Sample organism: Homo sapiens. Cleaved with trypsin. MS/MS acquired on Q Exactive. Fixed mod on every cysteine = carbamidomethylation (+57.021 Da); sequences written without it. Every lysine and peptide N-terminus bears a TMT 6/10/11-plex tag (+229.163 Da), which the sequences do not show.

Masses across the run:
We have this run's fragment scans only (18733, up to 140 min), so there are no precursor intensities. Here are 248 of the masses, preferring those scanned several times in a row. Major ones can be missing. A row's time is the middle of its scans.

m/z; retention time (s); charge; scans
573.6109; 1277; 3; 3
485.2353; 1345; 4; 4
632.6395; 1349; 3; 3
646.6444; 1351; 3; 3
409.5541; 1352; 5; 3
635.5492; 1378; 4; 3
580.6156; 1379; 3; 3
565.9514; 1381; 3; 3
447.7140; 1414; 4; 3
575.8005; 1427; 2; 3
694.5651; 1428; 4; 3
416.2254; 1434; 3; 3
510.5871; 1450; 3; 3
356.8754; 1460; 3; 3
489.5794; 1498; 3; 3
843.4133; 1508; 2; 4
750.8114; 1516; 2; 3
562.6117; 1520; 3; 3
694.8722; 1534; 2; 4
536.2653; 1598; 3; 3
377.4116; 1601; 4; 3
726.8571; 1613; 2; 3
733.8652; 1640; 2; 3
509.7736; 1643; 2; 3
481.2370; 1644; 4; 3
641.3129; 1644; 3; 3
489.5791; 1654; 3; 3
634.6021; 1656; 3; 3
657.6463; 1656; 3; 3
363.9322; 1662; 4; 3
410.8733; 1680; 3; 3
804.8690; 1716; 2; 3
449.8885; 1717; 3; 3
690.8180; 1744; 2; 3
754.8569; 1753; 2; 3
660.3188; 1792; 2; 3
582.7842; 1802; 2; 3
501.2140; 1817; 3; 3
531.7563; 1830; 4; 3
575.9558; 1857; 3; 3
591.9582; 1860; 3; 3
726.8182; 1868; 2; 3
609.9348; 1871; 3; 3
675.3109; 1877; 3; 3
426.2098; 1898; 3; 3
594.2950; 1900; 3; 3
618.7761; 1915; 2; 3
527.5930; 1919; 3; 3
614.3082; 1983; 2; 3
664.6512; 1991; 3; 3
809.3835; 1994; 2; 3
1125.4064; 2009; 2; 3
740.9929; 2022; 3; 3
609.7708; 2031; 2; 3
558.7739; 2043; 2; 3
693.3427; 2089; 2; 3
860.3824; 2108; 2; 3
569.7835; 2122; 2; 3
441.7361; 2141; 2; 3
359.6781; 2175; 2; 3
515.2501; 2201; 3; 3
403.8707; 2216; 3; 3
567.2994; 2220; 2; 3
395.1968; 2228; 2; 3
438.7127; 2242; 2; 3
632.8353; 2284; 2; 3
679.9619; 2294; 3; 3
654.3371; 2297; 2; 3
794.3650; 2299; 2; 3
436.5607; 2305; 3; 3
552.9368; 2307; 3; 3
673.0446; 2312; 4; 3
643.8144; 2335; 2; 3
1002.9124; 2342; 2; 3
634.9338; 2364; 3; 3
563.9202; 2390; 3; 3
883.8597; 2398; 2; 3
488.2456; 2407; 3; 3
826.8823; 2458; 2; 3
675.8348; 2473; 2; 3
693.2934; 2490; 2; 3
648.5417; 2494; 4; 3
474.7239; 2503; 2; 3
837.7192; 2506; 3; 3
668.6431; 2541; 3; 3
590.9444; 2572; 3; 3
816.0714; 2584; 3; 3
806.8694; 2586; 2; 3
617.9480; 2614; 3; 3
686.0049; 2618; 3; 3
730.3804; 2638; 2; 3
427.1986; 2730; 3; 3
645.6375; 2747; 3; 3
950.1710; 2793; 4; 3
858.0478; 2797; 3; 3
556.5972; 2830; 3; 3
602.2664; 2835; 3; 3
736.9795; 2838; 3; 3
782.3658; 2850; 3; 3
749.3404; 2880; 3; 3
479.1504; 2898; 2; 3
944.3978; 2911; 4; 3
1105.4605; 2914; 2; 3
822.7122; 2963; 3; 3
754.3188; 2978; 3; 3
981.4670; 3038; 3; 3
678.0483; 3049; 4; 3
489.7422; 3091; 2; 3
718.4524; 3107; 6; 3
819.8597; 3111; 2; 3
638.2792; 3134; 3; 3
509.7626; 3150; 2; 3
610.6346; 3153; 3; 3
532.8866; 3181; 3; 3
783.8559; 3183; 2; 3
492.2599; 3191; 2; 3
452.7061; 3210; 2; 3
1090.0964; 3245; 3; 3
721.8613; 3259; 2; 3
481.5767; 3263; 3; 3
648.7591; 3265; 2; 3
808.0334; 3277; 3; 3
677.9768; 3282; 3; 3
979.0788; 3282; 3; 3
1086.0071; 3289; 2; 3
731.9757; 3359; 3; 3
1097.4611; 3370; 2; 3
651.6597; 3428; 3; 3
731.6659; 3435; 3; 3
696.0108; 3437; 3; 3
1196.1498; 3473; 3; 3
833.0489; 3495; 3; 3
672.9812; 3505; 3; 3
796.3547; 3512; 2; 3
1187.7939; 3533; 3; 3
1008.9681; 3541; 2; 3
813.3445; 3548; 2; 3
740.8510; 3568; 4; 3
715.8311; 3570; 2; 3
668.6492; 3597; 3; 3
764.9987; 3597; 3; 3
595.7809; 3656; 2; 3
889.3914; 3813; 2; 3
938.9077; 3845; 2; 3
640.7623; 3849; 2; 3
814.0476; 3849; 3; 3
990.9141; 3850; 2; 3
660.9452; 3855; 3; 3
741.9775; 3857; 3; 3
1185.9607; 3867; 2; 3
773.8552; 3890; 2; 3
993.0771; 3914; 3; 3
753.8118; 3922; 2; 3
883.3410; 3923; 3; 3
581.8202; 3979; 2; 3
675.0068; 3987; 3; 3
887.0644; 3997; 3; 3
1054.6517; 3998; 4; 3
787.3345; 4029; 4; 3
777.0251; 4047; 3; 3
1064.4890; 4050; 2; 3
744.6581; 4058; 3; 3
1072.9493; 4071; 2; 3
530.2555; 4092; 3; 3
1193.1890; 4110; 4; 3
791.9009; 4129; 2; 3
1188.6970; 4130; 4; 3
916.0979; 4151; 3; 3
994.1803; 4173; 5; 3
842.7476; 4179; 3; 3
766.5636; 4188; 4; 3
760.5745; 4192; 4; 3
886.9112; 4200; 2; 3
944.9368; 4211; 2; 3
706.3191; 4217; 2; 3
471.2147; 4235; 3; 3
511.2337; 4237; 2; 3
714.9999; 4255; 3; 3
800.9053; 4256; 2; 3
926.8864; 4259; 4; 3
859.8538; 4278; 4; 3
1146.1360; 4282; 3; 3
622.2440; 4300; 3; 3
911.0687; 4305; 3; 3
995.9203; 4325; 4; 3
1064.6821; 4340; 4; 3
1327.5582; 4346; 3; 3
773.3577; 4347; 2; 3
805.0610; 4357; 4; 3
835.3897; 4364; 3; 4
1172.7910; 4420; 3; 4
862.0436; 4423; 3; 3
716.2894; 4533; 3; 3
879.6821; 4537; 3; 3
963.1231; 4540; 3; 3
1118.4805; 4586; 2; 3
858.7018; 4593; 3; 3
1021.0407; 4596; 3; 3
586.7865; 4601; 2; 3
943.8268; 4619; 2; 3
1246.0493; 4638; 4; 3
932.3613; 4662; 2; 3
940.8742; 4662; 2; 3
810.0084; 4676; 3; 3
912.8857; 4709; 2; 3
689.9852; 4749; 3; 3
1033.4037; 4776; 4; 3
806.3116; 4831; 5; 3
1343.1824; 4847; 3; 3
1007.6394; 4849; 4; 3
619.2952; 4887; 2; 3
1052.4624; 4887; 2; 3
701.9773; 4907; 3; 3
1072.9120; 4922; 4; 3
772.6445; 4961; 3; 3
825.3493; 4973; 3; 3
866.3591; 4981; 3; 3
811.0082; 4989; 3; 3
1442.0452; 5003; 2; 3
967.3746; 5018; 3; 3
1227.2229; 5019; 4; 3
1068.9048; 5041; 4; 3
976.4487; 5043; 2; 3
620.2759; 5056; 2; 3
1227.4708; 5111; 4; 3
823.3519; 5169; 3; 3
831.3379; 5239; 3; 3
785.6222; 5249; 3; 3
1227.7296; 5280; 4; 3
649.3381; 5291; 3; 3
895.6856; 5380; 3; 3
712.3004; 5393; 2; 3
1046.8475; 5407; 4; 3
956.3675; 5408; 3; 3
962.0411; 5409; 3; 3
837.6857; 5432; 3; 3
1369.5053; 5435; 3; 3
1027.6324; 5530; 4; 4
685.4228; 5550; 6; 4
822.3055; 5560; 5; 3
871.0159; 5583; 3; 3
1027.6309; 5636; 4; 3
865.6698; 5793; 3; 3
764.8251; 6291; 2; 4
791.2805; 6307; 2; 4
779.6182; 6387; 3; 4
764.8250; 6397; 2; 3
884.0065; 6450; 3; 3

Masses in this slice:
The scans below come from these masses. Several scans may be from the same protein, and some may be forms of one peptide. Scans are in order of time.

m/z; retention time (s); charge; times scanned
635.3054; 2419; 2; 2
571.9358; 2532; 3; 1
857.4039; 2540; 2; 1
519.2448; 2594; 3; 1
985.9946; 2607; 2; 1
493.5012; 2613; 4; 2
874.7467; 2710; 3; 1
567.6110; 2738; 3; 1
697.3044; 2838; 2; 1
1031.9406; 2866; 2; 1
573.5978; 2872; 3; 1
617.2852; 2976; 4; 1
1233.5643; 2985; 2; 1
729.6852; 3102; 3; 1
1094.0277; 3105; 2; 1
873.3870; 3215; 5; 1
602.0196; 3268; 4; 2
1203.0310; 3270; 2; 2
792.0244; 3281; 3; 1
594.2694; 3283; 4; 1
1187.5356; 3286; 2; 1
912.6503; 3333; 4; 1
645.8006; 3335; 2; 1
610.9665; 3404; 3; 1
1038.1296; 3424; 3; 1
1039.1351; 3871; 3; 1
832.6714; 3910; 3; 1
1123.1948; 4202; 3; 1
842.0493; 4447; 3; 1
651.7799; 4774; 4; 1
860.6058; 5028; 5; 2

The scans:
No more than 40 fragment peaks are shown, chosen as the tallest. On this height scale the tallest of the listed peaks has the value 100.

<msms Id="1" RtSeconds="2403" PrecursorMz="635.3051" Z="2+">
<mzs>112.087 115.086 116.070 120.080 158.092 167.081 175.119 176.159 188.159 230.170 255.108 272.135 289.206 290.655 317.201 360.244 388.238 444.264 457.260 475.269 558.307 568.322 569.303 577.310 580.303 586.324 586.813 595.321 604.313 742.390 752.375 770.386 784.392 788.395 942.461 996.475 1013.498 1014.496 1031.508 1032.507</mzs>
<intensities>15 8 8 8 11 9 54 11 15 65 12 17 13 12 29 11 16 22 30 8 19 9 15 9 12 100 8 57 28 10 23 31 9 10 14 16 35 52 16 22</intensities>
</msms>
Labelled peaks: 230.170 is intact tag, 175.119 is y1, 770.386 is b6-H3PO4, 457.260 is b3-H2O, 317.201 is b1, 604.313 is b4, 272.135 is y2-NH3, 388.238 is b2, 112.087 is immonium R-NH3, 289.206 is a1, 360.244 is a2, 158.092 is y1-NH3, 784.392 is y7-H3PO4, 568.322 is y5-H3PO4, 475.269 is b3
Proposed peptide: SASEPS[+79.9663]LNR
Chance of being right: 65%
Other possibilities: SAS[+79.9663]EPSLNR (confidence 30%)
From: Serine/threonine-protein kinase B-raf (BRAF, P15056)

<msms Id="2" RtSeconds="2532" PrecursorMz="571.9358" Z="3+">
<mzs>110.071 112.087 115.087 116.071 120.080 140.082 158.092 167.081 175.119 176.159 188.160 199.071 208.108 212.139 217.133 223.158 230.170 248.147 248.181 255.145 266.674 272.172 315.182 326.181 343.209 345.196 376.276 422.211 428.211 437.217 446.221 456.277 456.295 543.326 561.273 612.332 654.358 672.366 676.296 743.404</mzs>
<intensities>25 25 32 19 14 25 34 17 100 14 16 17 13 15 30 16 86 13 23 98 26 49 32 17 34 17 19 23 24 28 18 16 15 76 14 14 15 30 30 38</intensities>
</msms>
Labelled peaks: 175.119 is y1, 255.145 is y2-NH3, 230.170 is intact tag, 543.326 is y5, 272.172 is y2, 743.404 is y7, 158.092 is y1-NH3, 343.209 is y3, 315.182 is b4-H3PO4^2, 672.366 is y6, 437.217 is b6-H3PO4^2, 112.087 is immonium R-NH3, 326.181 is y3-NH3, 456.277 is b2-NH3, 654.358 is y6-H2O, 456.295 is y4
Proposed peptide: RSSS[+79.9663]EDAESLAPR
Chance of being right: 65%
Other possibilities: RSS[+79.9663]SEDAESLAPR (confidence 20%); RS[+79.9663]SSEDAESLAPR (confidence 10%)
From: La-related protein 7 (LARP7, Q4G0J3)

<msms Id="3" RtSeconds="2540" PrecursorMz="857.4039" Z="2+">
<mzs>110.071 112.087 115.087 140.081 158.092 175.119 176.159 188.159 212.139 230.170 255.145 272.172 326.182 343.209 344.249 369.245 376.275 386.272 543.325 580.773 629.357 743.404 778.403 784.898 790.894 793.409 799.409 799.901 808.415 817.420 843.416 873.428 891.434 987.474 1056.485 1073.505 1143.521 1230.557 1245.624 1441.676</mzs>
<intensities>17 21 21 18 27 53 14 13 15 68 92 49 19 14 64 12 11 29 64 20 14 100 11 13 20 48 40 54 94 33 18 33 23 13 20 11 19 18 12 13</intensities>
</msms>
Labelled peaks: 743.404 is y7, 808.415 is p-H3PO4^2, 255.145 is y2-NH3, 230.170 is intact tag, 543.325 is y5, 175.119 is y1, 272.172 is y2, 873.428 is b6-H3PO4, 386.272 is b1, 158.092 is y1-NH3, 112.087 is immonium R-NH3, 580.773 is b9-H3PO4^2, 326.182 is y3-NH3, 1143.521 is y11-H3PO4, 1230.557 is y12-H3PO4, 343.209 is y3, 629.357 is b4-H3PO4, 987.474 is y9, 1073.505 is b8-H3PO4
Proposed peptide: RSSS[+79.9663]EDAESLAPR
Chance of being right: 90%
From: La-related protein 7 (LARP7, Q4G0J3)

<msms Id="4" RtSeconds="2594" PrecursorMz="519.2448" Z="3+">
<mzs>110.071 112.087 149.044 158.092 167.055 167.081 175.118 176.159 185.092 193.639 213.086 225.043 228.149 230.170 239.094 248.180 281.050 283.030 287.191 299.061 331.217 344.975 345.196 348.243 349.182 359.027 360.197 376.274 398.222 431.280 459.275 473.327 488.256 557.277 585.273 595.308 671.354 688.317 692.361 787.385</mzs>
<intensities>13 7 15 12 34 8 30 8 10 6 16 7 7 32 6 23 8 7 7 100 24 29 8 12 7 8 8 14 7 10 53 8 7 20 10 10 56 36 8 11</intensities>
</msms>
Labelled peaks: 671.354 is b4, 459.275 is b2, 688.317 is y6-H3PO4, 230.170 is intact tag, 175.118 is y1, 331.217 is b1, 557.277 is y5-H3PO4, 158.092 is y1-NH3, 787.385 is y7-H3PO4, 431.280 is a2, 360.197 is y3, 112.087 is immonium R-NH3, 488.256 is y4
Proposed peptide: TQPDVMS[+79.9663]QNAR
Chance of being right: 99%
From: Serine/threonine-protein kinase SMG1 (SMG1, Q96Q15)

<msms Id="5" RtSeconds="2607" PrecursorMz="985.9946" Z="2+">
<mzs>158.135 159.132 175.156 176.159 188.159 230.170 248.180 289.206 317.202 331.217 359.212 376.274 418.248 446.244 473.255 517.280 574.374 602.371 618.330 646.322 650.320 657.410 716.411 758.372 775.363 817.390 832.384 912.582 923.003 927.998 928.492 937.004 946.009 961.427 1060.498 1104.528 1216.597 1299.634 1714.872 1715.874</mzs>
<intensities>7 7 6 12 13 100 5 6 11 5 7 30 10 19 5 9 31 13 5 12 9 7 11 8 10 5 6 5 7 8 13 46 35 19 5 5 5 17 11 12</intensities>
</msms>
Labelled peaks: 230.170 is intact tag, 937.004 is p-H3PO4^2, 574.374 is y3, 376.274 is y1, 961.427 is b7, 446.244 is b2, 1299.634 is b10-H3PO4, 646.322 is b4, 317.202 is b1, 418.248 is a2, 775.363 is b5, 517.280 is b3, 650.320 is b10-H3PO4^2, 657.410 is y4-H3PO4, 832.384 is b6, 289.206 is a1, 618.330 is a4, 912.582 is y6-H3PO4, 1216.597 is b9, 1060.498 is b8
Proposed peptide: SEAEEGEVRT[+79.9663]PTK
Chance of being right: 99%
From: Band 4.1-like protein 1 (EPB41L1, Q9H4G0)

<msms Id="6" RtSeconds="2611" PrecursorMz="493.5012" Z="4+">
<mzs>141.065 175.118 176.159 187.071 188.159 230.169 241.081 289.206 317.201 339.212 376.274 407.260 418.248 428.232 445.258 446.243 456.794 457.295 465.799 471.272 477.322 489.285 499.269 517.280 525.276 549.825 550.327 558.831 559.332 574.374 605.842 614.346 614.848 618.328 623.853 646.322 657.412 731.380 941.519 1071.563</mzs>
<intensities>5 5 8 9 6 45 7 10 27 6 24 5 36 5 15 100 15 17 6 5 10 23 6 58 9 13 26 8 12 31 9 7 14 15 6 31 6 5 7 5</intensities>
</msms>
Same neutral mass as scan 5, at another charge and at about the same time. The peaks in common include scan 5's b1, b2, b3, b4, y1 and y3.
Labelled peaks: 446.243 is b2, 517.280 is b3, 230.169 is intact tag, 418.248 is a2, 574.374 is y3, 646.322 is b4, 317.201 is b1, 376.274 is y1, 489.285 is a3, 457.295 is y6-H3PO4^2 13C, 618.328 is a4, 456.794 is y6-H3PO4^2, 549.825 is y8-H3PO4^2, 477.322 is y2, 289.206 is a1, 187.071 is int EG, 614.346 is y9-H3PO4^2, 657.412 is y4-H3PO4, 499.269 is b3-H2O, 407.260 is y5-H3PO4^2, 428.232 is b2-H2O
Proposed peptide: SEAEEGEVRT[+79.9663]PTK
Chance of being right: 99%
From: Band 4.1-like protein 1 (EPB41L1, Q9H4G0)

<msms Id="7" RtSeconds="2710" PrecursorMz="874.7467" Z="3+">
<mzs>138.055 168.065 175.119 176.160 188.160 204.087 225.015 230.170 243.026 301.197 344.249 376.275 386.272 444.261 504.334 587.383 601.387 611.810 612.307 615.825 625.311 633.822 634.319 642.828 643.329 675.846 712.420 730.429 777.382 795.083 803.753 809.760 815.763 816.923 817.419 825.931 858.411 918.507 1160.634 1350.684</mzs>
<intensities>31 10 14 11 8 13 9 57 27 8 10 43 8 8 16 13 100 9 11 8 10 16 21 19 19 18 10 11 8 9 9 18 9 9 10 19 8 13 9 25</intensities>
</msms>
Labelled peaks: 601.387 is y3, 230.170 is intact tag, 376.275 is y1, 504.334 is y2, 918.507 is y6, 730.429 is y4, 712.420 is y4-H2O, 1160.634 is y8, 386.272 is b1, 301.197 is y3^2
Proposed peptide: RSRPTS[+79.9663]EGS[+79.9663]DIESTEPQK
Chance of being right: 15%
Other possibilities: RSRPTSEGS[+79.9663]DIEST[+79.9663]EPQK (confidence 15%); RSRPTSEGS[+79.9663]DIES[+79.9663]TEPQK (confidence 15%); RS[+79.9663]RPTSEGS[+79.9663]DIESTEPQK (confidence 5%)
From: La-related protein 7 (LARP7, Q4G0J3), if the peptide is right

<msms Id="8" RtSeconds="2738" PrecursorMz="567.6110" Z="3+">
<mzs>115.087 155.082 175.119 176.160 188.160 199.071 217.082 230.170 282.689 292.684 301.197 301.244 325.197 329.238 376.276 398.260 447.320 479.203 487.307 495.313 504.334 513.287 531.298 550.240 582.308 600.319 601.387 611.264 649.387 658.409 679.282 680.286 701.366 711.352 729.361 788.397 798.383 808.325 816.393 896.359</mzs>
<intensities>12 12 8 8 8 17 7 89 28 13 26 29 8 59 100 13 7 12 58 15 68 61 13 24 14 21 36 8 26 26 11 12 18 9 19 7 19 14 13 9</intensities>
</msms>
Labelled peaks: 376.276 is y1, 230.170 is intact tag, 504.334 is y2, 513.287 is b3-H3PO4, 329.238 is b1, 487.307 is y2-NH3, 601.387 is y3, 301.244 is a1, 658.409 is y4, 301.197 is y3^2, 600.319 is b4-H3PO4, 729.361 is b5-H3PO4, 199.071 is int SE-H2O, 398.260 is b2-H3PO4, 292.684 is y3-NH3^2, 816.393 is b6-H3PO4, 155.082 is int GP, 680.286 is b4-H2O, 896.359 is b6-H2O, 611.264 is b3, 217.082 is int SE
Proposed peptide: VS[+79.9663]DSESEGPQK
Chance of being right: 98%
From: Protein IWS1 homolog (IWS1, Q96ST2)

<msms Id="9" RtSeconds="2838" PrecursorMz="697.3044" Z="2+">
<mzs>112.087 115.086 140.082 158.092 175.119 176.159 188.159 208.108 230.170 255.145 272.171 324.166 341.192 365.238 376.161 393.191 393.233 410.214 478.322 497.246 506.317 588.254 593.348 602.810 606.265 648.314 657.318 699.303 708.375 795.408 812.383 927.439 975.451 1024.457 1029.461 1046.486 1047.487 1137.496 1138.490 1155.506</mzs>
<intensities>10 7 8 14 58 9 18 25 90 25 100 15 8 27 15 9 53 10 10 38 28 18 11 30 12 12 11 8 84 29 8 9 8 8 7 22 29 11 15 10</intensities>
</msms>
Labelled peaks: 272.171 is y2, 230.170 is intact tag, 708.375 is b4, 175.119 is y1, 393.233 is b1, 795.408 is b5, 506.317 is b2, 365.238 is a1, 255.145 is y2-NH3, 588.254 is y5-H3PO4, 158.092 is y1-NH3, 648.314 is p-H3PO4^2, 593.348 is b3, 112.087 is immonium R-NH3, 478.322 is a2, 1024.457 is b7-H3PO4, 341.192 is y3-H3PO4
Proposed peptide: YLSDSCS[+79.9663]PR
Chance of being right: 99%
From: Conserved oligomeric Golgi complex subunit 7 (COG7, P83436)

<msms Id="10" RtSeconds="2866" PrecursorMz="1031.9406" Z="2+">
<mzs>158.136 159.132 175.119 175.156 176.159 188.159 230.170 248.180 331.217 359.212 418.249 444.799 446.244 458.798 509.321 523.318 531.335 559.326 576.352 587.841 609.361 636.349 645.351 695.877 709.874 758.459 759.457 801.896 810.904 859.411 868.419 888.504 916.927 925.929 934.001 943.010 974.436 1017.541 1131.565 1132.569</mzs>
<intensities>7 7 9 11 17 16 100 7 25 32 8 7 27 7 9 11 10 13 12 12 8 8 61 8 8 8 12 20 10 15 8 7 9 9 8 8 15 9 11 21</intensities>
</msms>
Labelled peaks: 230.170 is intact tag, 645.351 is b7^2, 359.212 is b1, 446.244 is b2, 331.217 is a1, 801.896 is b10-H3PO4^2, 859.411 is b11-H3PO4^2, 559.326 is b3, 587.841 is b6^2, 531.335 is a3, 916.927 is b12-H3PO4^2, 709.874 is b8^2, 418.249 is a2, 636.349 is b7-H2O^2
Proposed peptide: ESLKEEDES[+79.9663]DDDN
Chance of being right: 99%
From: Proteasome subunit alpha type-3 (PSMA3, P25788)

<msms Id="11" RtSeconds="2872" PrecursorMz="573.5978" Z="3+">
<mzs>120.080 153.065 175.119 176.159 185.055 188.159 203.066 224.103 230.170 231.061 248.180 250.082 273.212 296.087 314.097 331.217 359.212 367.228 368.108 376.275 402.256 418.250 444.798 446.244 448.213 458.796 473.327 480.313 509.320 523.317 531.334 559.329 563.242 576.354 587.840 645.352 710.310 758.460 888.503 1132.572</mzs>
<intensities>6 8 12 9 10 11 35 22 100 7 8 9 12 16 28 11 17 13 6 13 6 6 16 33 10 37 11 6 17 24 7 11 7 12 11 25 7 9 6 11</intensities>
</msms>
Relative to scan 10, this peptide measures about 344.10 Da lighter. The peaks in common include that scan's b1, b2, b3, b6^2 and b7^2.
Labelled peaks: 230.170 is intact tag, 458.796 is b4^2, 203.066 is y2-H3PO4, 446.244 is b2, 645.352 is b7^2, 523.317 is b5^2, 359.212 is b1, 559.329 is b3, 331.217 is a1, 587.840 is b6^2, 531.334 is a3, 418.250 is a2
Proposed peptide: ESLKEEDES[+79.9663]D
Chance of being right: 99%
From: Proteasome subunit alpha type-3 (PSMA3, P25788)

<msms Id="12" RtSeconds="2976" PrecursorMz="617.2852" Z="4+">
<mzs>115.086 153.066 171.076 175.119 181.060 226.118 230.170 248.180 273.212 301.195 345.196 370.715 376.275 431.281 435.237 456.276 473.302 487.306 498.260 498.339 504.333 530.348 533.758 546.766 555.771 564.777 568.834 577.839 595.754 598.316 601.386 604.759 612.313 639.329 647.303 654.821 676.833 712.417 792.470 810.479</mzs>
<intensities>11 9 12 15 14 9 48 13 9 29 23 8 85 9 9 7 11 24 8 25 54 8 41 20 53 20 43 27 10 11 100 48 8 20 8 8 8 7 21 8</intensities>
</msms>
Labelled peaks: 601.386 is y3, 376.275 is y1, 504.333 is y2, 604.759 is b9-H3PO4^2, 230.170 is intact tag, 301.195 is y3^2, 487.306 is y2-NH3, 473.302 is b2, 435.237 is b6-H3PO4^2, 226.118 is int PQ, 370.715 is b5-H3PO4^2, 712.417 is y4-H2O, 456.276 is b2-NH3
Proposed peptide: SRPTS[+79.9663]EGS[+79.9663]DIESTEPQK
Chance of being right: 30%
Other possibilities: SRPT[+79.9663]SEGS[+79.9663]DIESTEPQK (confidence 20%); SRPTS[+79.9663]EGSDIES[+79.9663]TEPQK (confidence 15%); SRPT[+79.9663]SEGSDIES[+79.9663]TEPQK (confidence 10%)
From: La-related protein 7 (LARP7, Q4G0J3), if the peptide is right

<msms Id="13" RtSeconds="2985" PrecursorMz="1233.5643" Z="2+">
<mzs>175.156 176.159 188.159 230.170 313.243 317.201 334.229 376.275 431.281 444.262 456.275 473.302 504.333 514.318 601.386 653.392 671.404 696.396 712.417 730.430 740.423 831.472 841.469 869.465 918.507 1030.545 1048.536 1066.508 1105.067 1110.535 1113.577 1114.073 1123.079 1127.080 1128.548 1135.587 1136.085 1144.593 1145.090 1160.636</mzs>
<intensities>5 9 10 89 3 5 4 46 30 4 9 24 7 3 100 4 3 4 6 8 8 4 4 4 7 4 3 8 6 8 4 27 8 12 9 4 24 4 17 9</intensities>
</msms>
Labelled peaks: 601.386 is y3, 230.170 is intact tag, 376.275 is y1, 473.302 is b2, 1160.636 is y8, 456.275 is b2-NH3, 740.423 is b5-H3PO4, 730.430 is y4, 918.507 is y6, 504.333 is y2, 712.417 is y4-H2O, 317.201 is b1, 831.472 is y5, 869.465 is b6-H3PO4, 653.392 is b4-H2O, 671.404 is b4
Proposed peptide: SRPTS[+79.9663]EGS[+79.9663]DIESTEPQK
Chance of being right: 90%
Other possibilities: SRPT[+79.9663]SEGS[+79.9663]DIESTEPQK (confidence 5%)
From: La-related protein 7 (LARP7, Q4G0J3)

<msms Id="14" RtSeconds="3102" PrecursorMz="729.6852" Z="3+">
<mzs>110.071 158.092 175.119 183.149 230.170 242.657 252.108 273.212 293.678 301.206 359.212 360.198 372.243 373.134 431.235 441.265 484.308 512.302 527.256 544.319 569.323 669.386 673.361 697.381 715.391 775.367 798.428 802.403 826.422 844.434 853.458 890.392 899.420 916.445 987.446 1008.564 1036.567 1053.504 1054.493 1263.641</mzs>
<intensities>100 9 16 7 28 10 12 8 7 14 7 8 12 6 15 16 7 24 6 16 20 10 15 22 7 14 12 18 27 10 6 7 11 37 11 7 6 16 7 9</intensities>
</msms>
Labelled peaks: 110.071 is immonium H, 916.445 is y9, 230.170 is intact tag, 826.422 is b7-H3PO4, 512.302 is b4-H3PO4, 697.381 is b6-H3PO4, 569.323 is b5-H3PO4, 802.403 is y8, 1053.504 is y10, 544.319 is y6, 441.265 is b3-H3PO4, 175.119 is y1, 431.235 is y5, 673.361 is y7, 301.206 is b1, 372.243 is b2, 252.108 is int HN, 899.420 is y9-NH3, 1263.641 is y12, 158.092 is y1-NH3, 273.212 is a1, 360.198 is y4, 527.256 is y10^2, 373.134 is int NEE, 1036.567 is b9-H3PO4
Proposed peptide: AAS[+79.9663]AGQEPLHNEELAGAGR
Chance of being right: 99%
From: DDRGK domain-containing protein 1 (DDRGK1, Q96HY6)

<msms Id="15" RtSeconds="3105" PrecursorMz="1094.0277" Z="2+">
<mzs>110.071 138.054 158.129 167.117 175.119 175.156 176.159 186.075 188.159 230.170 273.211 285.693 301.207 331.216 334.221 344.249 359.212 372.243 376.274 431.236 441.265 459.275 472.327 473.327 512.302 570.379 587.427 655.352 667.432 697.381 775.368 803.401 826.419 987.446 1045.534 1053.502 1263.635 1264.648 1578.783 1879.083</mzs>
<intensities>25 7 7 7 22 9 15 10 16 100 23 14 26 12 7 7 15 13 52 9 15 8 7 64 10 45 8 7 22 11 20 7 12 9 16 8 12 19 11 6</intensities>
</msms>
Same neutral mass as scan 14, at another charge and at about the same time. The peaks in common include that scan's b1, b2, y1, y5, y10 and y12.
Labelled peaks: 230.170 is intact tag, 301.207 is b1, 110.071 is immonium H, 273.211 is a1, 175.119 is y1, 1264.648 is y12 13C, 441.265 is b3-H3PO4, 372.243 is b2, 1263.635 is y12, 826.419 is b7-H3PO4, 697.381 is b6-H3PO4, 512.302 is b4-H3PO4, 431.236 is y5, 1053.502 is y10, 344.249 is a2, 655.352 is y7-H2O
Proposed peptide: AAS[+79.9663]AGQEPLHNEELAGAGR
Chance of being right: 99%
From: DDRGK domain-containing protein 1 (DDRGK1, Q96HY6)

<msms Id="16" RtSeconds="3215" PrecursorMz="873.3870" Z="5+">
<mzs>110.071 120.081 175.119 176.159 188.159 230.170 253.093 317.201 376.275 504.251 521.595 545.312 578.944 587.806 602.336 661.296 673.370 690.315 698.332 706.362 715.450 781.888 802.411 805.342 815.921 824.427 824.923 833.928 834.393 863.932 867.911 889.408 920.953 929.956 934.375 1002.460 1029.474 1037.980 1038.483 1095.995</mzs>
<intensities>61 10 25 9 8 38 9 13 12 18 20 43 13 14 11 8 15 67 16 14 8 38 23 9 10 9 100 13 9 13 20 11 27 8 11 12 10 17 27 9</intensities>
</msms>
Labelled peaks: 690.315 is y7, 110.071 is immonium H, 545.312 is b3, 230.170 is intact tag, 781.888 is y12^2, 1038.483 is y18^2 13C, 175.119 is y1, 802.411 is b6, 867.911 is y14^2, 521.595 is y12^3, 504.251 is y5, 1037.980 is y18^2, 673.370 is b5, 587.806 is b9-H3PO4^2, 578.944 is y14^3, 317.201 is b1, 1002.460 is y17^2, 602.336 is b4, 120.081 is immonium F, 1029.474 is y18-NH3^2, 805.342 is y8, 253.093 is int HD
Proposed peptide: SLDGAEFS[+79.9663]RPASVS[+79.9663]ENHDAGPDGDKRDEDGESGGQR
Chance of being right: 40%
Other possibilities: SLDGAEFS[+79.9663]RPAS[+79.9663]VSENHDAGPDGDKRDEDGESGGQR (confidence 40%); SLDGAEFSRPAS[+79.9663]VS[+79.9663]ENHDAGPDGDKRDEDGESGGQR (confidence 10%)
From: Band 4.1-like protein 1 (EPB41L1, Q9H4G0)

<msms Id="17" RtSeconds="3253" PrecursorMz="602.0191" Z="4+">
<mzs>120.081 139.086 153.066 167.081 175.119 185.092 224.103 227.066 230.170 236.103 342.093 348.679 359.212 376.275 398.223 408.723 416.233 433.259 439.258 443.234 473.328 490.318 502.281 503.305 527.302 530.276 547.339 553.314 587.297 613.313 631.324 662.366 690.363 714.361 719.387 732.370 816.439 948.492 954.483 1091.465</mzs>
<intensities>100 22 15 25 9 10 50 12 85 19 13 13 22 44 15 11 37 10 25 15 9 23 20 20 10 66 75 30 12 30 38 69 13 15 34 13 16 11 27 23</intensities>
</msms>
Labelled peaks: 120.081 is immonium F, 230.170 is intact tag, 547.339 is y3, 662.366 is y4, 530.276 is b3, 376.275 is y1, 631.324 is b4, 416.233 is b2, 719.387 is y5, 613.313 is b4-H2O, 167.081 is int SP-H2O, 1091.465 is b8, 490.318 is y2, 359.212 is b1, 502.281 is a3, 816.439 is y6, 443.234 is y7-H2O^2, 398.223 is b2-H2O, 714.361 is b5-H2O, 732.370 is b5, 408.723 is y6^2, 185.092 is int SP
Proposed peptide: EGNTTEDDFPS[+79.9663]SPGN[+0.9840]GNK
Chance of being right: 90%
From: Pre-mRNA-splicing regulator WTAP (WTAP, Q15007)

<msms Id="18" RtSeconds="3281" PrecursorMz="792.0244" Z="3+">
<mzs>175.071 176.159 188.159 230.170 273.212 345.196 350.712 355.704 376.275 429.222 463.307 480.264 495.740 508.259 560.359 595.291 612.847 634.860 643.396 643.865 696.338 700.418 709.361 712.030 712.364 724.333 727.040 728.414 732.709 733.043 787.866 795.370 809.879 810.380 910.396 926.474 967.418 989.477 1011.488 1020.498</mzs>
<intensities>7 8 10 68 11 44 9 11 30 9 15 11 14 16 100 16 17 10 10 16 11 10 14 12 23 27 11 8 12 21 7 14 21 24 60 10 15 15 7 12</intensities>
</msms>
Labelled peaks: 560.359 is y3, 230.170 is intact tag, 910.396 is b6, 345.196 is b1, 376.275 is y1, 724.333 is b4, 508.259 is b2, 595.291 is b3, 463.307 is y2, 967.418 is b7, 795.370 is b5, 696.338 is a4, 480.264 is a2, 643.396 is y4-H3PO4
Proposed peptide: DYSEADGLS[+79.9663]ERTT[+79.9663]PSK
Chance of being right: 55%
Other possibilities: DYSEADGLSERT[+79.9663]T[+79.9663]PSK (confidence 35%); DYSEADGLS[+79.9663]ERT[+79.9663]TPSK (confidence 5%)
From: Band 4.1-like protein 1 (EPB41L1, Q9H4G0)

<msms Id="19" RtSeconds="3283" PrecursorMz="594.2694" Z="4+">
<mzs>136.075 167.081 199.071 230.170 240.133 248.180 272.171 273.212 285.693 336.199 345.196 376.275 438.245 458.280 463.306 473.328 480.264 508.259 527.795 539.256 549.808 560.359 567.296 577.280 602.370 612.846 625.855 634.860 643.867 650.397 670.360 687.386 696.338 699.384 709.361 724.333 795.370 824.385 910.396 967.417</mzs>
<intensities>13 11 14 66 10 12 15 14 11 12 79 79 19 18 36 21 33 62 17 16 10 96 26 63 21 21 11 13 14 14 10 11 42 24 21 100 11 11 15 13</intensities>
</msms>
Labelled peaks: 724.333 is b4, 560.359 is y3, 345.196 is b1, 376.275 is y1, 230.170 is intact tag, 577.280 is b3-H2O, 508.259 is b2, 696.338 is a4, 463.306 is y2, 480.264 is a2, 567.296 is a3, 272.171 is y3-NH3^2, 910.396 is b6, 967.417 is b7, 136.075 is immonium Y, 795.370 is b5
Proposed peptide: DYSEADGLS[+79.9663]ERTT[+79.9663]PSK
Chance of being right: 50%
Other possibilities: DYSEADGLSERT[+79.9663]T[+79.9663]PSK (confidence 35%); DYSEADGLS[+79.9663]ERT[+79.9663]TPSK (confidence 15%)
From: Band 4.1-like protein 1 (EPB41L1, Q9H4G0)

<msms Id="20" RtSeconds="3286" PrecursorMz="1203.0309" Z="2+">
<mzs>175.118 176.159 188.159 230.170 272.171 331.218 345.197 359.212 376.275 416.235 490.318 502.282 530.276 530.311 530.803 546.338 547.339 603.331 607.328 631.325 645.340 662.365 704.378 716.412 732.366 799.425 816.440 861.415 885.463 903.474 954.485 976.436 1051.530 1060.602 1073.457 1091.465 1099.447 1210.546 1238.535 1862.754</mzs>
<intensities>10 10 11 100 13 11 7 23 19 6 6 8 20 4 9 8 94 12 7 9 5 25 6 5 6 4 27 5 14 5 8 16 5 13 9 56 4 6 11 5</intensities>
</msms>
The same neutral mass as scan 17, at another charge. Shared peaks include scan 17's b4, b5, b8, y1, y2, y3, y4 and y6.
Labelled peaks: 230.170 is intact tag, 547.339 is y3, 1091.465 is b8, 816.440 is y6, 662.365 is y4, 359.212 is b1, 530.276 is b3, 376.275 is y1, 976.436 is b7, 885.463 is y7-H2O, 603.331 is a4, 331.218 is a1, 1238.535 is b9, 631.325 is b4, 1073.457 is b8-H2O, 502.282 is a3, 490.318 is y2, 704.378 is a5, 732.366 is b5, 1210.546 is a9, 416.235 is b2, 645.340 is y4-NH3, 861.415 is b6, 903.474 is y7, 530.311 is y3-NH3
Proposed peptide: EGNTTEDDFPS[+79.9663]SPGN[+0.9840]GNK
Chance of being right: 90%
From: Pre-mRNA-splicing regulator WTAP (WTAP, Q15007)

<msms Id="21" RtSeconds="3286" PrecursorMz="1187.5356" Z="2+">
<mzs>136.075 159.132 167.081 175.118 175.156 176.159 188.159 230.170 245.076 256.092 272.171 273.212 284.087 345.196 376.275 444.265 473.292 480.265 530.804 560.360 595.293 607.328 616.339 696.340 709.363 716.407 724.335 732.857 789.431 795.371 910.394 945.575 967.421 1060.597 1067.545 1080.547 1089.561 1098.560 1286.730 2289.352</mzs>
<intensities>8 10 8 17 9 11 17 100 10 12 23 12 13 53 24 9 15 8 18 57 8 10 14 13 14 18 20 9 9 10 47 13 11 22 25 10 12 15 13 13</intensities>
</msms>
Labelled peaks: 230.170 is intact tag, 560.360 is y3, 345.196 is b1, 910.394 is b6, 376.275 is y1, 724.335 is b4, 696.340 is a4, 967.421 is b7, 795.371 is b5, 136.075 is immonium Y, 595.293 is b3, 480.265 is a2
Proposed peptide: DYSEADGLS[+79.9663]ERTT[+79.9663]PSK
Chance of being right: 55%
Other possibilities: DYSEADGLSERT[+79.9663]T[+79.9663]PSK (confidence 25%); DYSEADGLS[+79.9663]ERT[+79.9663]TPSK (confidence 15%)
From: Band 4.1-like protein 1 (EPB41L1, Q9H4G0)

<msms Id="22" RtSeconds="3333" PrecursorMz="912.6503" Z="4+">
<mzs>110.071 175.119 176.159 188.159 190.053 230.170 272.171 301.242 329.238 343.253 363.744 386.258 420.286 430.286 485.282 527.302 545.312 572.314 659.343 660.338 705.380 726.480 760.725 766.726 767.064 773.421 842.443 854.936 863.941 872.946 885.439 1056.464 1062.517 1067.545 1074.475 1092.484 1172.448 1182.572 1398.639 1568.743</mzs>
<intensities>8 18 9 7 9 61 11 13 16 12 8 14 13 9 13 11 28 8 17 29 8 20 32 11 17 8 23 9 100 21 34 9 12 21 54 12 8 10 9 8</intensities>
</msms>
Labelled peaks: 230.170 is intact tag, 1074.475 is b8-H3PO4, 545.312 is b3, 726.480 is y4, 175.119 is y1, 420.286 is y5^2, 343.253 is b1, 272.171 is y2, 527.302 is b3-H2O, 430.286 is b2, 110.071 is immonium H, 363.744 is y4^2, 705.380 is y10-H3PO4^2, 1172.448 is b8
Proposed peptide: ISDS[+79.9663]ESEDPPRHQAS[+79.9663]DS[+79.9663]ENEELPKPR
Chance of being right: 55%
Other possibilities: ISDSES[+79.9663]EDPPRHQAS[+79.9663]DS[+79.9663]ENEELPKPR (confidence 35%)
From: Protein IWS1 homolog (IWS1, Q96ST2)

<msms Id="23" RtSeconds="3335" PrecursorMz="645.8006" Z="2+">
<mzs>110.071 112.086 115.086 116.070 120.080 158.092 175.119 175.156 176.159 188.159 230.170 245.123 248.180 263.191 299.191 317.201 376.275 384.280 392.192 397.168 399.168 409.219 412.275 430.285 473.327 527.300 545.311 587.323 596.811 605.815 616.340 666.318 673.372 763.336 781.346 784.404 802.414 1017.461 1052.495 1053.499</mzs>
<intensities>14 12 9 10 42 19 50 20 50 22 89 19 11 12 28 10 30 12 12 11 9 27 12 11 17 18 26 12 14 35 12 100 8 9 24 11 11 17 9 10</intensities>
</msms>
Labelled peaks: 666.318 is y6, 230.170 is intact tag, 175.119 is y1, 120.080 is immonium F, 409.219 is y3, 781.346 is y7, 245.123 is y2-NH3, 158.092 is y1-NH3, 527.300 is b3-H3PO4, 596.811 is p-H3PO4^2, 392.192 is y3-NH3, 412.275 is b2-H3PO4, 112.086 is immonium R-NH3, 784.404 is b6-H3PO4, 397.168 is b1, 763.336 is y7-H2O
Proposed peptide: S[+79.9663]LDGAEFSR
Chance of being right: 99%
From: Band 4.1-like protein 1 (EPB41L1, Q9H4G0)

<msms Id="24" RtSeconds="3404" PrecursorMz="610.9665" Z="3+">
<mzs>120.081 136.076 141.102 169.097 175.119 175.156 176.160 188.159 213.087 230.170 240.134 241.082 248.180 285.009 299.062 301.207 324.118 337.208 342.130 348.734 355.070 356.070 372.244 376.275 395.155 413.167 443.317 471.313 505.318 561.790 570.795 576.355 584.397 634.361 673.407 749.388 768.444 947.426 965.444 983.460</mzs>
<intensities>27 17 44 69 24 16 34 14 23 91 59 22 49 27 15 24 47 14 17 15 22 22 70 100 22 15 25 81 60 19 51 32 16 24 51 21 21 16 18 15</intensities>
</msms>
Labelled peaks: 376.275 is y1, 230.170 is intact tag, 471.313 is b3, 372.244 is b2, 505.318 is y2, 443.317 is a3, 634.361 is y3, 301.207 is b1, 768.444 is b6-H3PO4, 749.388 is y4, 584.397 is b4
Proposed peptide: AAVLS[+79.9663]DSEDEEK
Chance of being right: 85%
Other possibilities: AAVLSDS[+79.9663]EDEEK (confidence 15%)
From: Protein IWS1 homolog (IWS1, Q96ST2)

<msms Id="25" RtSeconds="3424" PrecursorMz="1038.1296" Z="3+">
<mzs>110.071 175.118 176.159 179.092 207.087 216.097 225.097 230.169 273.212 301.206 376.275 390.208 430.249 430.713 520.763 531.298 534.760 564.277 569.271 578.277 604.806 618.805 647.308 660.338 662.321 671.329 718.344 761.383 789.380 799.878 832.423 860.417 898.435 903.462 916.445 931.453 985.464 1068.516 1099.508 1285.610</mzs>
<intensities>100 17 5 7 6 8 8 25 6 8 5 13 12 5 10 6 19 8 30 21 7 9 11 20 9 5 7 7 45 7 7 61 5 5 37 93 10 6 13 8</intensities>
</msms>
Labelled peaks: 110.071 is immonium H, 931.453 is b7, 860.417 is b6, 789.380 is b5, 916.445 is y8, 569.271 is b9-H2O^2, 230.169 is intact tag, 578.277 is b9^2, 660.338 is b4, 534.760 is b8^2, 175.118 is y1, 1099.508 is y10-H3PO4, 390.208 is y3, 430.249 is b2, 647.308 is y5, 985.464 is y9-H3PO4, 618.805 is b10-H2O^2, 662.321 is b11-H2O^2, 1285.610 is y12-H3PO4, 225.097 is int HS, 301.206 is b1, 216.097 is int SQ, 718.344 is y6, 761.383 is a5, 799.878 is b13^2, 832.423 is a6, 273.212 is a1, 531.298 is b3, 1068.516 is b8, 207.087 is int HS-H2O, 671.329 is b11^2, 903.462 is a7, 898.435 is y8-H2O
Proposed peptide: AETEEAAHSVSQEMSVNS[+79.9663]PTAQESQR
Chance of being right: 98%
From: Zinc finger and BTB domain-containing protein 40 (ZBTB40, Q9NUA8)

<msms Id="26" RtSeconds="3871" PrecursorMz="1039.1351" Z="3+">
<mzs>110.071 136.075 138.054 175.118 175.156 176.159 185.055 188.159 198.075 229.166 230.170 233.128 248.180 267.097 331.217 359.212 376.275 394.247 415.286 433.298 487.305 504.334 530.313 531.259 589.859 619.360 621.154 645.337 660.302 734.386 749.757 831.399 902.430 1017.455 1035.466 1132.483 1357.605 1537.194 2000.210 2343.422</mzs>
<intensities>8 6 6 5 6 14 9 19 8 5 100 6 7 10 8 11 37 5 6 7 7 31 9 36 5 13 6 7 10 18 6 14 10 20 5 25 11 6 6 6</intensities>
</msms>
Labelled peaks: 230.170 is intact tag, 376.275 is y1, 531.259 is b3, 504.334 is y2, 1132.483 is b8, 1017.455 is b7, 734.386 is y4, 831.399 is y5-H2O, 619.360 is y3, 359.212 is b1, 902.430 is b6, 660.302 is b4, 530.313 is int N[+0.9840]GK, 331.217 is a1, 487.305 is y2-NH3, 645.337 is int DN[+0.9840]GK, 136.075 is immonium Y, 415.286 is int GK
Proposed peptide: EGDELEDN[+0.9840]GKNFY[+79.9663]ESDDDQK
Chance of being right: 65%
Other possibilities: EGDELEDNGKNFYES[+79.9663]DDDQK with an M+1 precursor (confidence 25%)
From: AP-3 complex subunit beta-1 (AP3B1, O00203)

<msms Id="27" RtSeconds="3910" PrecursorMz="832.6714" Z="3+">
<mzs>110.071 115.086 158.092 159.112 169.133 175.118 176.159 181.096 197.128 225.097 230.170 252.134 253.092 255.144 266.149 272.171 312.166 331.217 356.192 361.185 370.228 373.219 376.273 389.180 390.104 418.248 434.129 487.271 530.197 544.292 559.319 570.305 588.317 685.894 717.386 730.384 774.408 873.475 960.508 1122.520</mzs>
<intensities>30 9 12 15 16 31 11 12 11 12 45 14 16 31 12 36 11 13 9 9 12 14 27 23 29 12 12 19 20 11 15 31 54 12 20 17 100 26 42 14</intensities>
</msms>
Labelled peaks: 774.408 is y8, 588.317 is b4-H3PO4, 230.170 is intact tag, 960.508 is y10, 272.171 is y2, 255.144 is y2-NH3, 175.118 is y1, 873.475 is y9, 717.386 is y7, 487.271 is b3-H3PO4, 559.319 is y5, 373.219 is y3, 331.217 is b1, 158.092 is y1-NH3, 418.248 is b2, 356.192 is y3-NH3
Proposed peptide: TSS[+79.9663]TCS[+79.9663]NES[+79.9663]LSVGGTSVTPR
Chance of being right: 70%
Other possibilities: TSST[+79.9663]CS[+79.9663]NES[+79.9663]LSVGGTSVTPR (confidence 20%)
From: TBC1 domain family member 4 (TBC1D4, O60343)

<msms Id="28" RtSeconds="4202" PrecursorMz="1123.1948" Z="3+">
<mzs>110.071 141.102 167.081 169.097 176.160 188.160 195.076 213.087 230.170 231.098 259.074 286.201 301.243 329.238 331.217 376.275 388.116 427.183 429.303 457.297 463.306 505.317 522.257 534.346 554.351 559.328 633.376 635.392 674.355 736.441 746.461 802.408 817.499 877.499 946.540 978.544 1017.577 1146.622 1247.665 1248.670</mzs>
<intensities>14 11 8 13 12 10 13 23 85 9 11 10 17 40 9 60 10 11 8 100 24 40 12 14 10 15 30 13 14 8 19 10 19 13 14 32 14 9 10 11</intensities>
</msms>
Labelled peaks: 457.297 is b2, 230.170 is intact tag, 376.275 is y1, 505.317 is y2, 329.238 is b1, 978.544 is b7, 633.376 is y3, 213.087 is int ET-H2O, 817.499 is y5, 746.461 is y4, 301.243 is a1, 1017.577 is y7, 946.540 is y6, 169.097 is int PA, 877.499 is b6, 522.257 is int PPPET, 1248.670 is y9 13C, 427.183 is int PAEE, 141.102 is int PA-CO, 554.351 is b3, 1247.665 is y9, 231.098 is int ET, 429.303 is a2
Proposed peptide: VQPPPETPAEEEM[+15.9949]ET[+79.9663]ETEAEALQEK with an M+1 precursor
Chance of being right: 70%
Other possibilities: VQPPPET[+79.9663]PAEEEM[+15.9949]ETETEAEALQEK with an M+1 precursor (confidence 25%)
From: Proline-, glutamic acid- and leucine-rich protein 1 (PELP1, Q8IZL8)

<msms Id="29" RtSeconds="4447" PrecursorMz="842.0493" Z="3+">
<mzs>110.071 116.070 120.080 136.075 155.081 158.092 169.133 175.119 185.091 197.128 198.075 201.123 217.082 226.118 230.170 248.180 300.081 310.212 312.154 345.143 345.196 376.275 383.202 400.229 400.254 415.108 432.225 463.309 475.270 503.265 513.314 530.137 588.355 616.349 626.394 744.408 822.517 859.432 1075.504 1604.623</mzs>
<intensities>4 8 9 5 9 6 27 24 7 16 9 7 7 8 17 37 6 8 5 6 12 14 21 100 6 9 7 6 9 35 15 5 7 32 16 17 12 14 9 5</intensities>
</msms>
Labelled peaks: 400.229 is y4, 503.265 is b3, 616.349 is b4, 169.133 is int PV-CO, 175.119 is y1, 383.202 is y4-NH3, 230.170 is intact tag, 744.408 is b5, 626.394 is y6, 197.128 is int PV, 513.314 is y5, 859.432 is b6, 822.517 is y8, 345.196 is b1, 155.081 is int PG, 475.270 is a3, 1075.504 is b8, 310.212 is int PVL, 226.118 is int PGA, 217.082 is int DT, 588.355 is a4, 432.225 is b2, 158.092 is y1-NH3, 1604.623 is b13-H3PO4, 312.154 is int DPV
Proposed peptide: DSALQDTDDS[+79.9663]DDDPVLIPGAR
Chance of being right: 95%
From: DDB1- and CUL4-associated factor 6 (DCAF6, Q58WW2)

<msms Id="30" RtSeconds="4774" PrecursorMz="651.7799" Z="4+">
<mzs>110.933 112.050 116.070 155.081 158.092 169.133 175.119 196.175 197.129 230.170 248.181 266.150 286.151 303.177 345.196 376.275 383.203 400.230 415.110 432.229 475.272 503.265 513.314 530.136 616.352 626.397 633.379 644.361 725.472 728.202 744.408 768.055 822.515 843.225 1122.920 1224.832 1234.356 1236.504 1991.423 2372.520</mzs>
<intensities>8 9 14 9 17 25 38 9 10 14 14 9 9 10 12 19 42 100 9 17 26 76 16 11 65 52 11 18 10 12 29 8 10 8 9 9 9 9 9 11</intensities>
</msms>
Against scan 29, this peptide measures about 79.96 Da heavier. Recurring here: scan 29's b3, b4, b5, y1, y4, y5, y6 and y8.
Labelled peaks: 400.230 is y4, 503.265 is b3, 616.352 is b4, 626.397 is y6, 383.203 is y4-NH3, 175.119 is y1, 744.408 is b5, 475.272 is a3, 169.133 is int PV-CO, 158.092 is y1-NH3, 432.229 is b2, 513.314 is y5, 230.170 is intact tag, 345.196 is b1, 303.177 is y3, 725.472 is y7, 822.515 is y8, 197.129 is int PV, 155.081 is int PG, 286.151 is y3-NH3
Proposed peptide: DSALQDT[+79.9663]DDS[+79.9663]DDDPVLIPGAR
Chance of being right: 99%
From: DDB1- and CUL4-associated factor 6 (DCAF6, Q58WW2)

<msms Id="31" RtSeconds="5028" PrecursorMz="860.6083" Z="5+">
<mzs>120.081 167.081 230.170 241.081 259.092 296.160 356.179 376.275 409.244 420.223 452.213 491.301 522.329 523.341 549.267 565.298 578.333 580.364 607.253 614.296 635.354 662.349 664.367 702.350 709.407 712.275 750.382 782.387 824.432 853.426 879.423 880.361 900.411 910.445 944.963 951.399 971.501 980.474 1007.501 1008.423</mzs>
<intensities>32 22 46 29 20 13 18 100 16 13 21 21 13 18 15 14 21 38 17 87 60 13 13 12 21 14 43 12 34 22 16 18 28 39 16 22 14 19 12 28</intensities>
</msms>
Labelled peaks: 376.275 is y1, 614.296 is b4-H3PO4, 635.354 is y4, 230.170 is intact tag, 750.382 is y5, 910.445 is b8-H3PO4, 241.081 is int EE-H2O, 1008.423 is b8, 951.399 is b7, 853.426 is b7-H3PO4, 452.213 is int PPQE, 578.333 is y3, 491.301 is y2, 259.092 is int EE, 980.474 is y7, 880.361 is b6, 879.423 is y6, 944.963 is y15^2, 409.244 is int PPTL, 549.267 is int PPPQE, 712.275 is b4, 565.298 is int PPQEL, 296.160 is int PPT, 420.223 is int PPPQ, 522.329 is int PPTLL, 664.367 is int PPQELV, 662.349 is int PPPQEL, 782.387 is b6-H3PO4, 1007.501 is b9-H3PO4
Proposed peptide: EGES[+79.9663]PAAGPPPQELVEEEPSAPPTLLEEETEDGSDK
Chance of being right: 90%
From: Proline-, glutamic acid- and leucine-rich protein 1 (PELP1, Q8IZL8)

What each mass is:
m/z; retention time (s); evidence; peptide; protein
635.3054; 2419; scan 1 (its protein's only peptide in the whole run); SASEPS[+79.9663]LNR (site uncertain); BRAF (rests on one peptide)
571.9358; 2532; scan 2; RSSS[+79.9663]EDAESLAPR (site uncertain); LARP7
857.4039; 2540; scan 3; RSSS[+79.9663]EDAESLAPR; LARP7
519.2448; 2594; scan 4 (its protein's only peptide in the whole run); TQPDVMS[+79.9663]QNAR; SMG1 (rests on one peptide)
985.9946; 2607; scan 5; SEAEEGEVRT[+79.9663]PTK; EPB41L1
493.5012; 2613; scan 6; SEAEEGEVRT[+79.9663]PTK; EPB41L1
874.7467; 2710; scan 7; RSRPTS[+79.9663]EGS[+79.9663]DIESTEPQK (only a guess); LARP7, if the peptide is right
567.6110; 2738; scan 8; VS[+79.9663]DSESEGPQK; IWS1
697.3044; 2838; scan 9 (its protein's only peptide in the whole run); YLSDSCS[+79.9663]PR; COG7 (rests on one peptide)
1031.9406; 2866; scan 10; ESLKEEDES[+79.9663]DDDN; PSMA3
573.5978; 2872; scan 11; ESLKEEDES[+79.9663]D; PSMA3
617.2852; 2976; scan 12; SRPTS[+79.9663]EGS[+79.9663]DIESTEPQK (only a guess); LARP7, if the peptide is right
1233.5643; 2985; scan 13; SRPTS[+79.9663]EGS[+79.9663]DIESTEPQK (site uncertain); LARP7
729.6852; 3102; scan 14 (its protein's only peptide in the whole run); AAS[+79.9663]AGQEPLHNEELAGAGR; DDRGK1 (rests on one peptide)
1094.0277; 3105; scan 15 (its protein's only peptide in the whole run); AAS[+79.9663]AGQEPLHNEELAGAGR; DDRGK1 (rests on one peptide)
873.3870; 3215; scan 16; SLDGAEFS[+79.9663]RPASVS[+79.9663]ENHDAGPDGDKRDEDGESGGQR (site uncertain); EPB41L1
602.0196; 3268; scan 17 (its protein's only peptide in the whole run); EGNTTEDDFPS[+79.9663]SPGN[+0.9840]GNK; WTAP (rests on one peptide)
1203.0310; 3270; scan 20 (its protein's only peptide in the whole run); EGNTTEDDFPS[+79.9663]SPGN[+0.9840]GNK; WTAP (rests on one peptide)
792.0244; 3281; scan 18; DYSEADGLS[+79.9663]ERTT[+79.9663]PSK (site uncertain); EPB41L1
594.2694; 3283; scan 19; DYSEADGLS[+79.9663]ERTT[+79.9663]PSK (site uncertain); EPB41L1
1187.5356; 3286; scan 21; DYSEADGLS[+79.9663]ERTT[+79.9663]PSK (site uncertain); EPB41L1
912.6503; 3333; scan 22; ISDS[+79.9663]ESEDPPRHQAS[+79.9663]DS[+79.9663]ENEELPKPR (site uncertain); IWS1
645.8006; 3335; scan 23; S[+79.9663]LDGAEFSR; EPB41L1
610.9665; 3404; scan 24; AAVLS[+79.9663]DSEDEEK (site uncertain); IWS1
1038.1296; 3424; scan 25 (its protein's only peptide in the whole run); AETEEAAHSVSQEMSVNS[+79.9663]PTAQESQR; ZBTB40 (rests on one peptide)
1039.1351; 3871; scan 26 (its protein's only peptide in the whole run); EGDELEDN[+0.9840]GKNFY[+79.9663]ESDDDQK (modification uncertain); AP3B1 (rests on one peptide)
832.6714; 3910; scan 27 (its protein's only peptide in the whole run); TSS[+79.9663]TCS[+79.9663]NES[+79.9663]LSVGGTSVTPR (site uncertain); TBC1D4 (rests on one peptide)
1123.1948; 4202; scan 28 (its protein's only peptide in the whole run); VQPPPETPAEEEM[+15.9949]ET[+79.9663]ETEAEALQEK with an M+1 precursor (site uncertain); PELP1 (rests on one peptide)
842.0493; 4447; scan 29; DSALQDTDDS[+79.9663]DDDPVLIPGAR; DCAF6
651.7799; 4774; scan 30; DSALQDT[+79.9663]DDS[+79.9663]DDDPVLIPGAR; DCAF6
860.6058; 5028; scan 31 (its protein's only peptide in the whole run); EGES[+79.9663]PAAGPPPQELVEEEPSAPPTLLEEETEDGSDK; PELP1 (rests on one peptide)

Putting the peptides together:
- Scans 2, 3 and 13: 2 peptides of La-related protein 7 (LARP7, Q4G0J3). These scans cover residues 254-270 and 297-309 of its 582 residues. Scans 7 and 12 may belong here too.
- Scans 5, 6, 16, 18, 19, 21 and 23: 4 peptides of Band 4.1-like protein 1 (EPB41L1, Q9H4G0). These scans cover residues 67-82 and 430-478 of its 881 residues.
- Scans 8, 22 and 24: 3 peptides of Protein IWS1 homolog (IWS1, Q96ST2). These scans cover residues 247-272, 299-309 and 394-405 of its 819 residues.
- Scans 10 and 11: 2 peptides of Proteasome subunit alpha type-3 (PSMA3, P25788). These scans cover residues 242-254 of its 255 residues.
- Scans 28 and 31: 2 peptides of Proline-, glutamic acid- and leucine-rich protein 1 (PELP1, Q8IZL8). These scans cover residues 1040-1100 of its 1130 residues.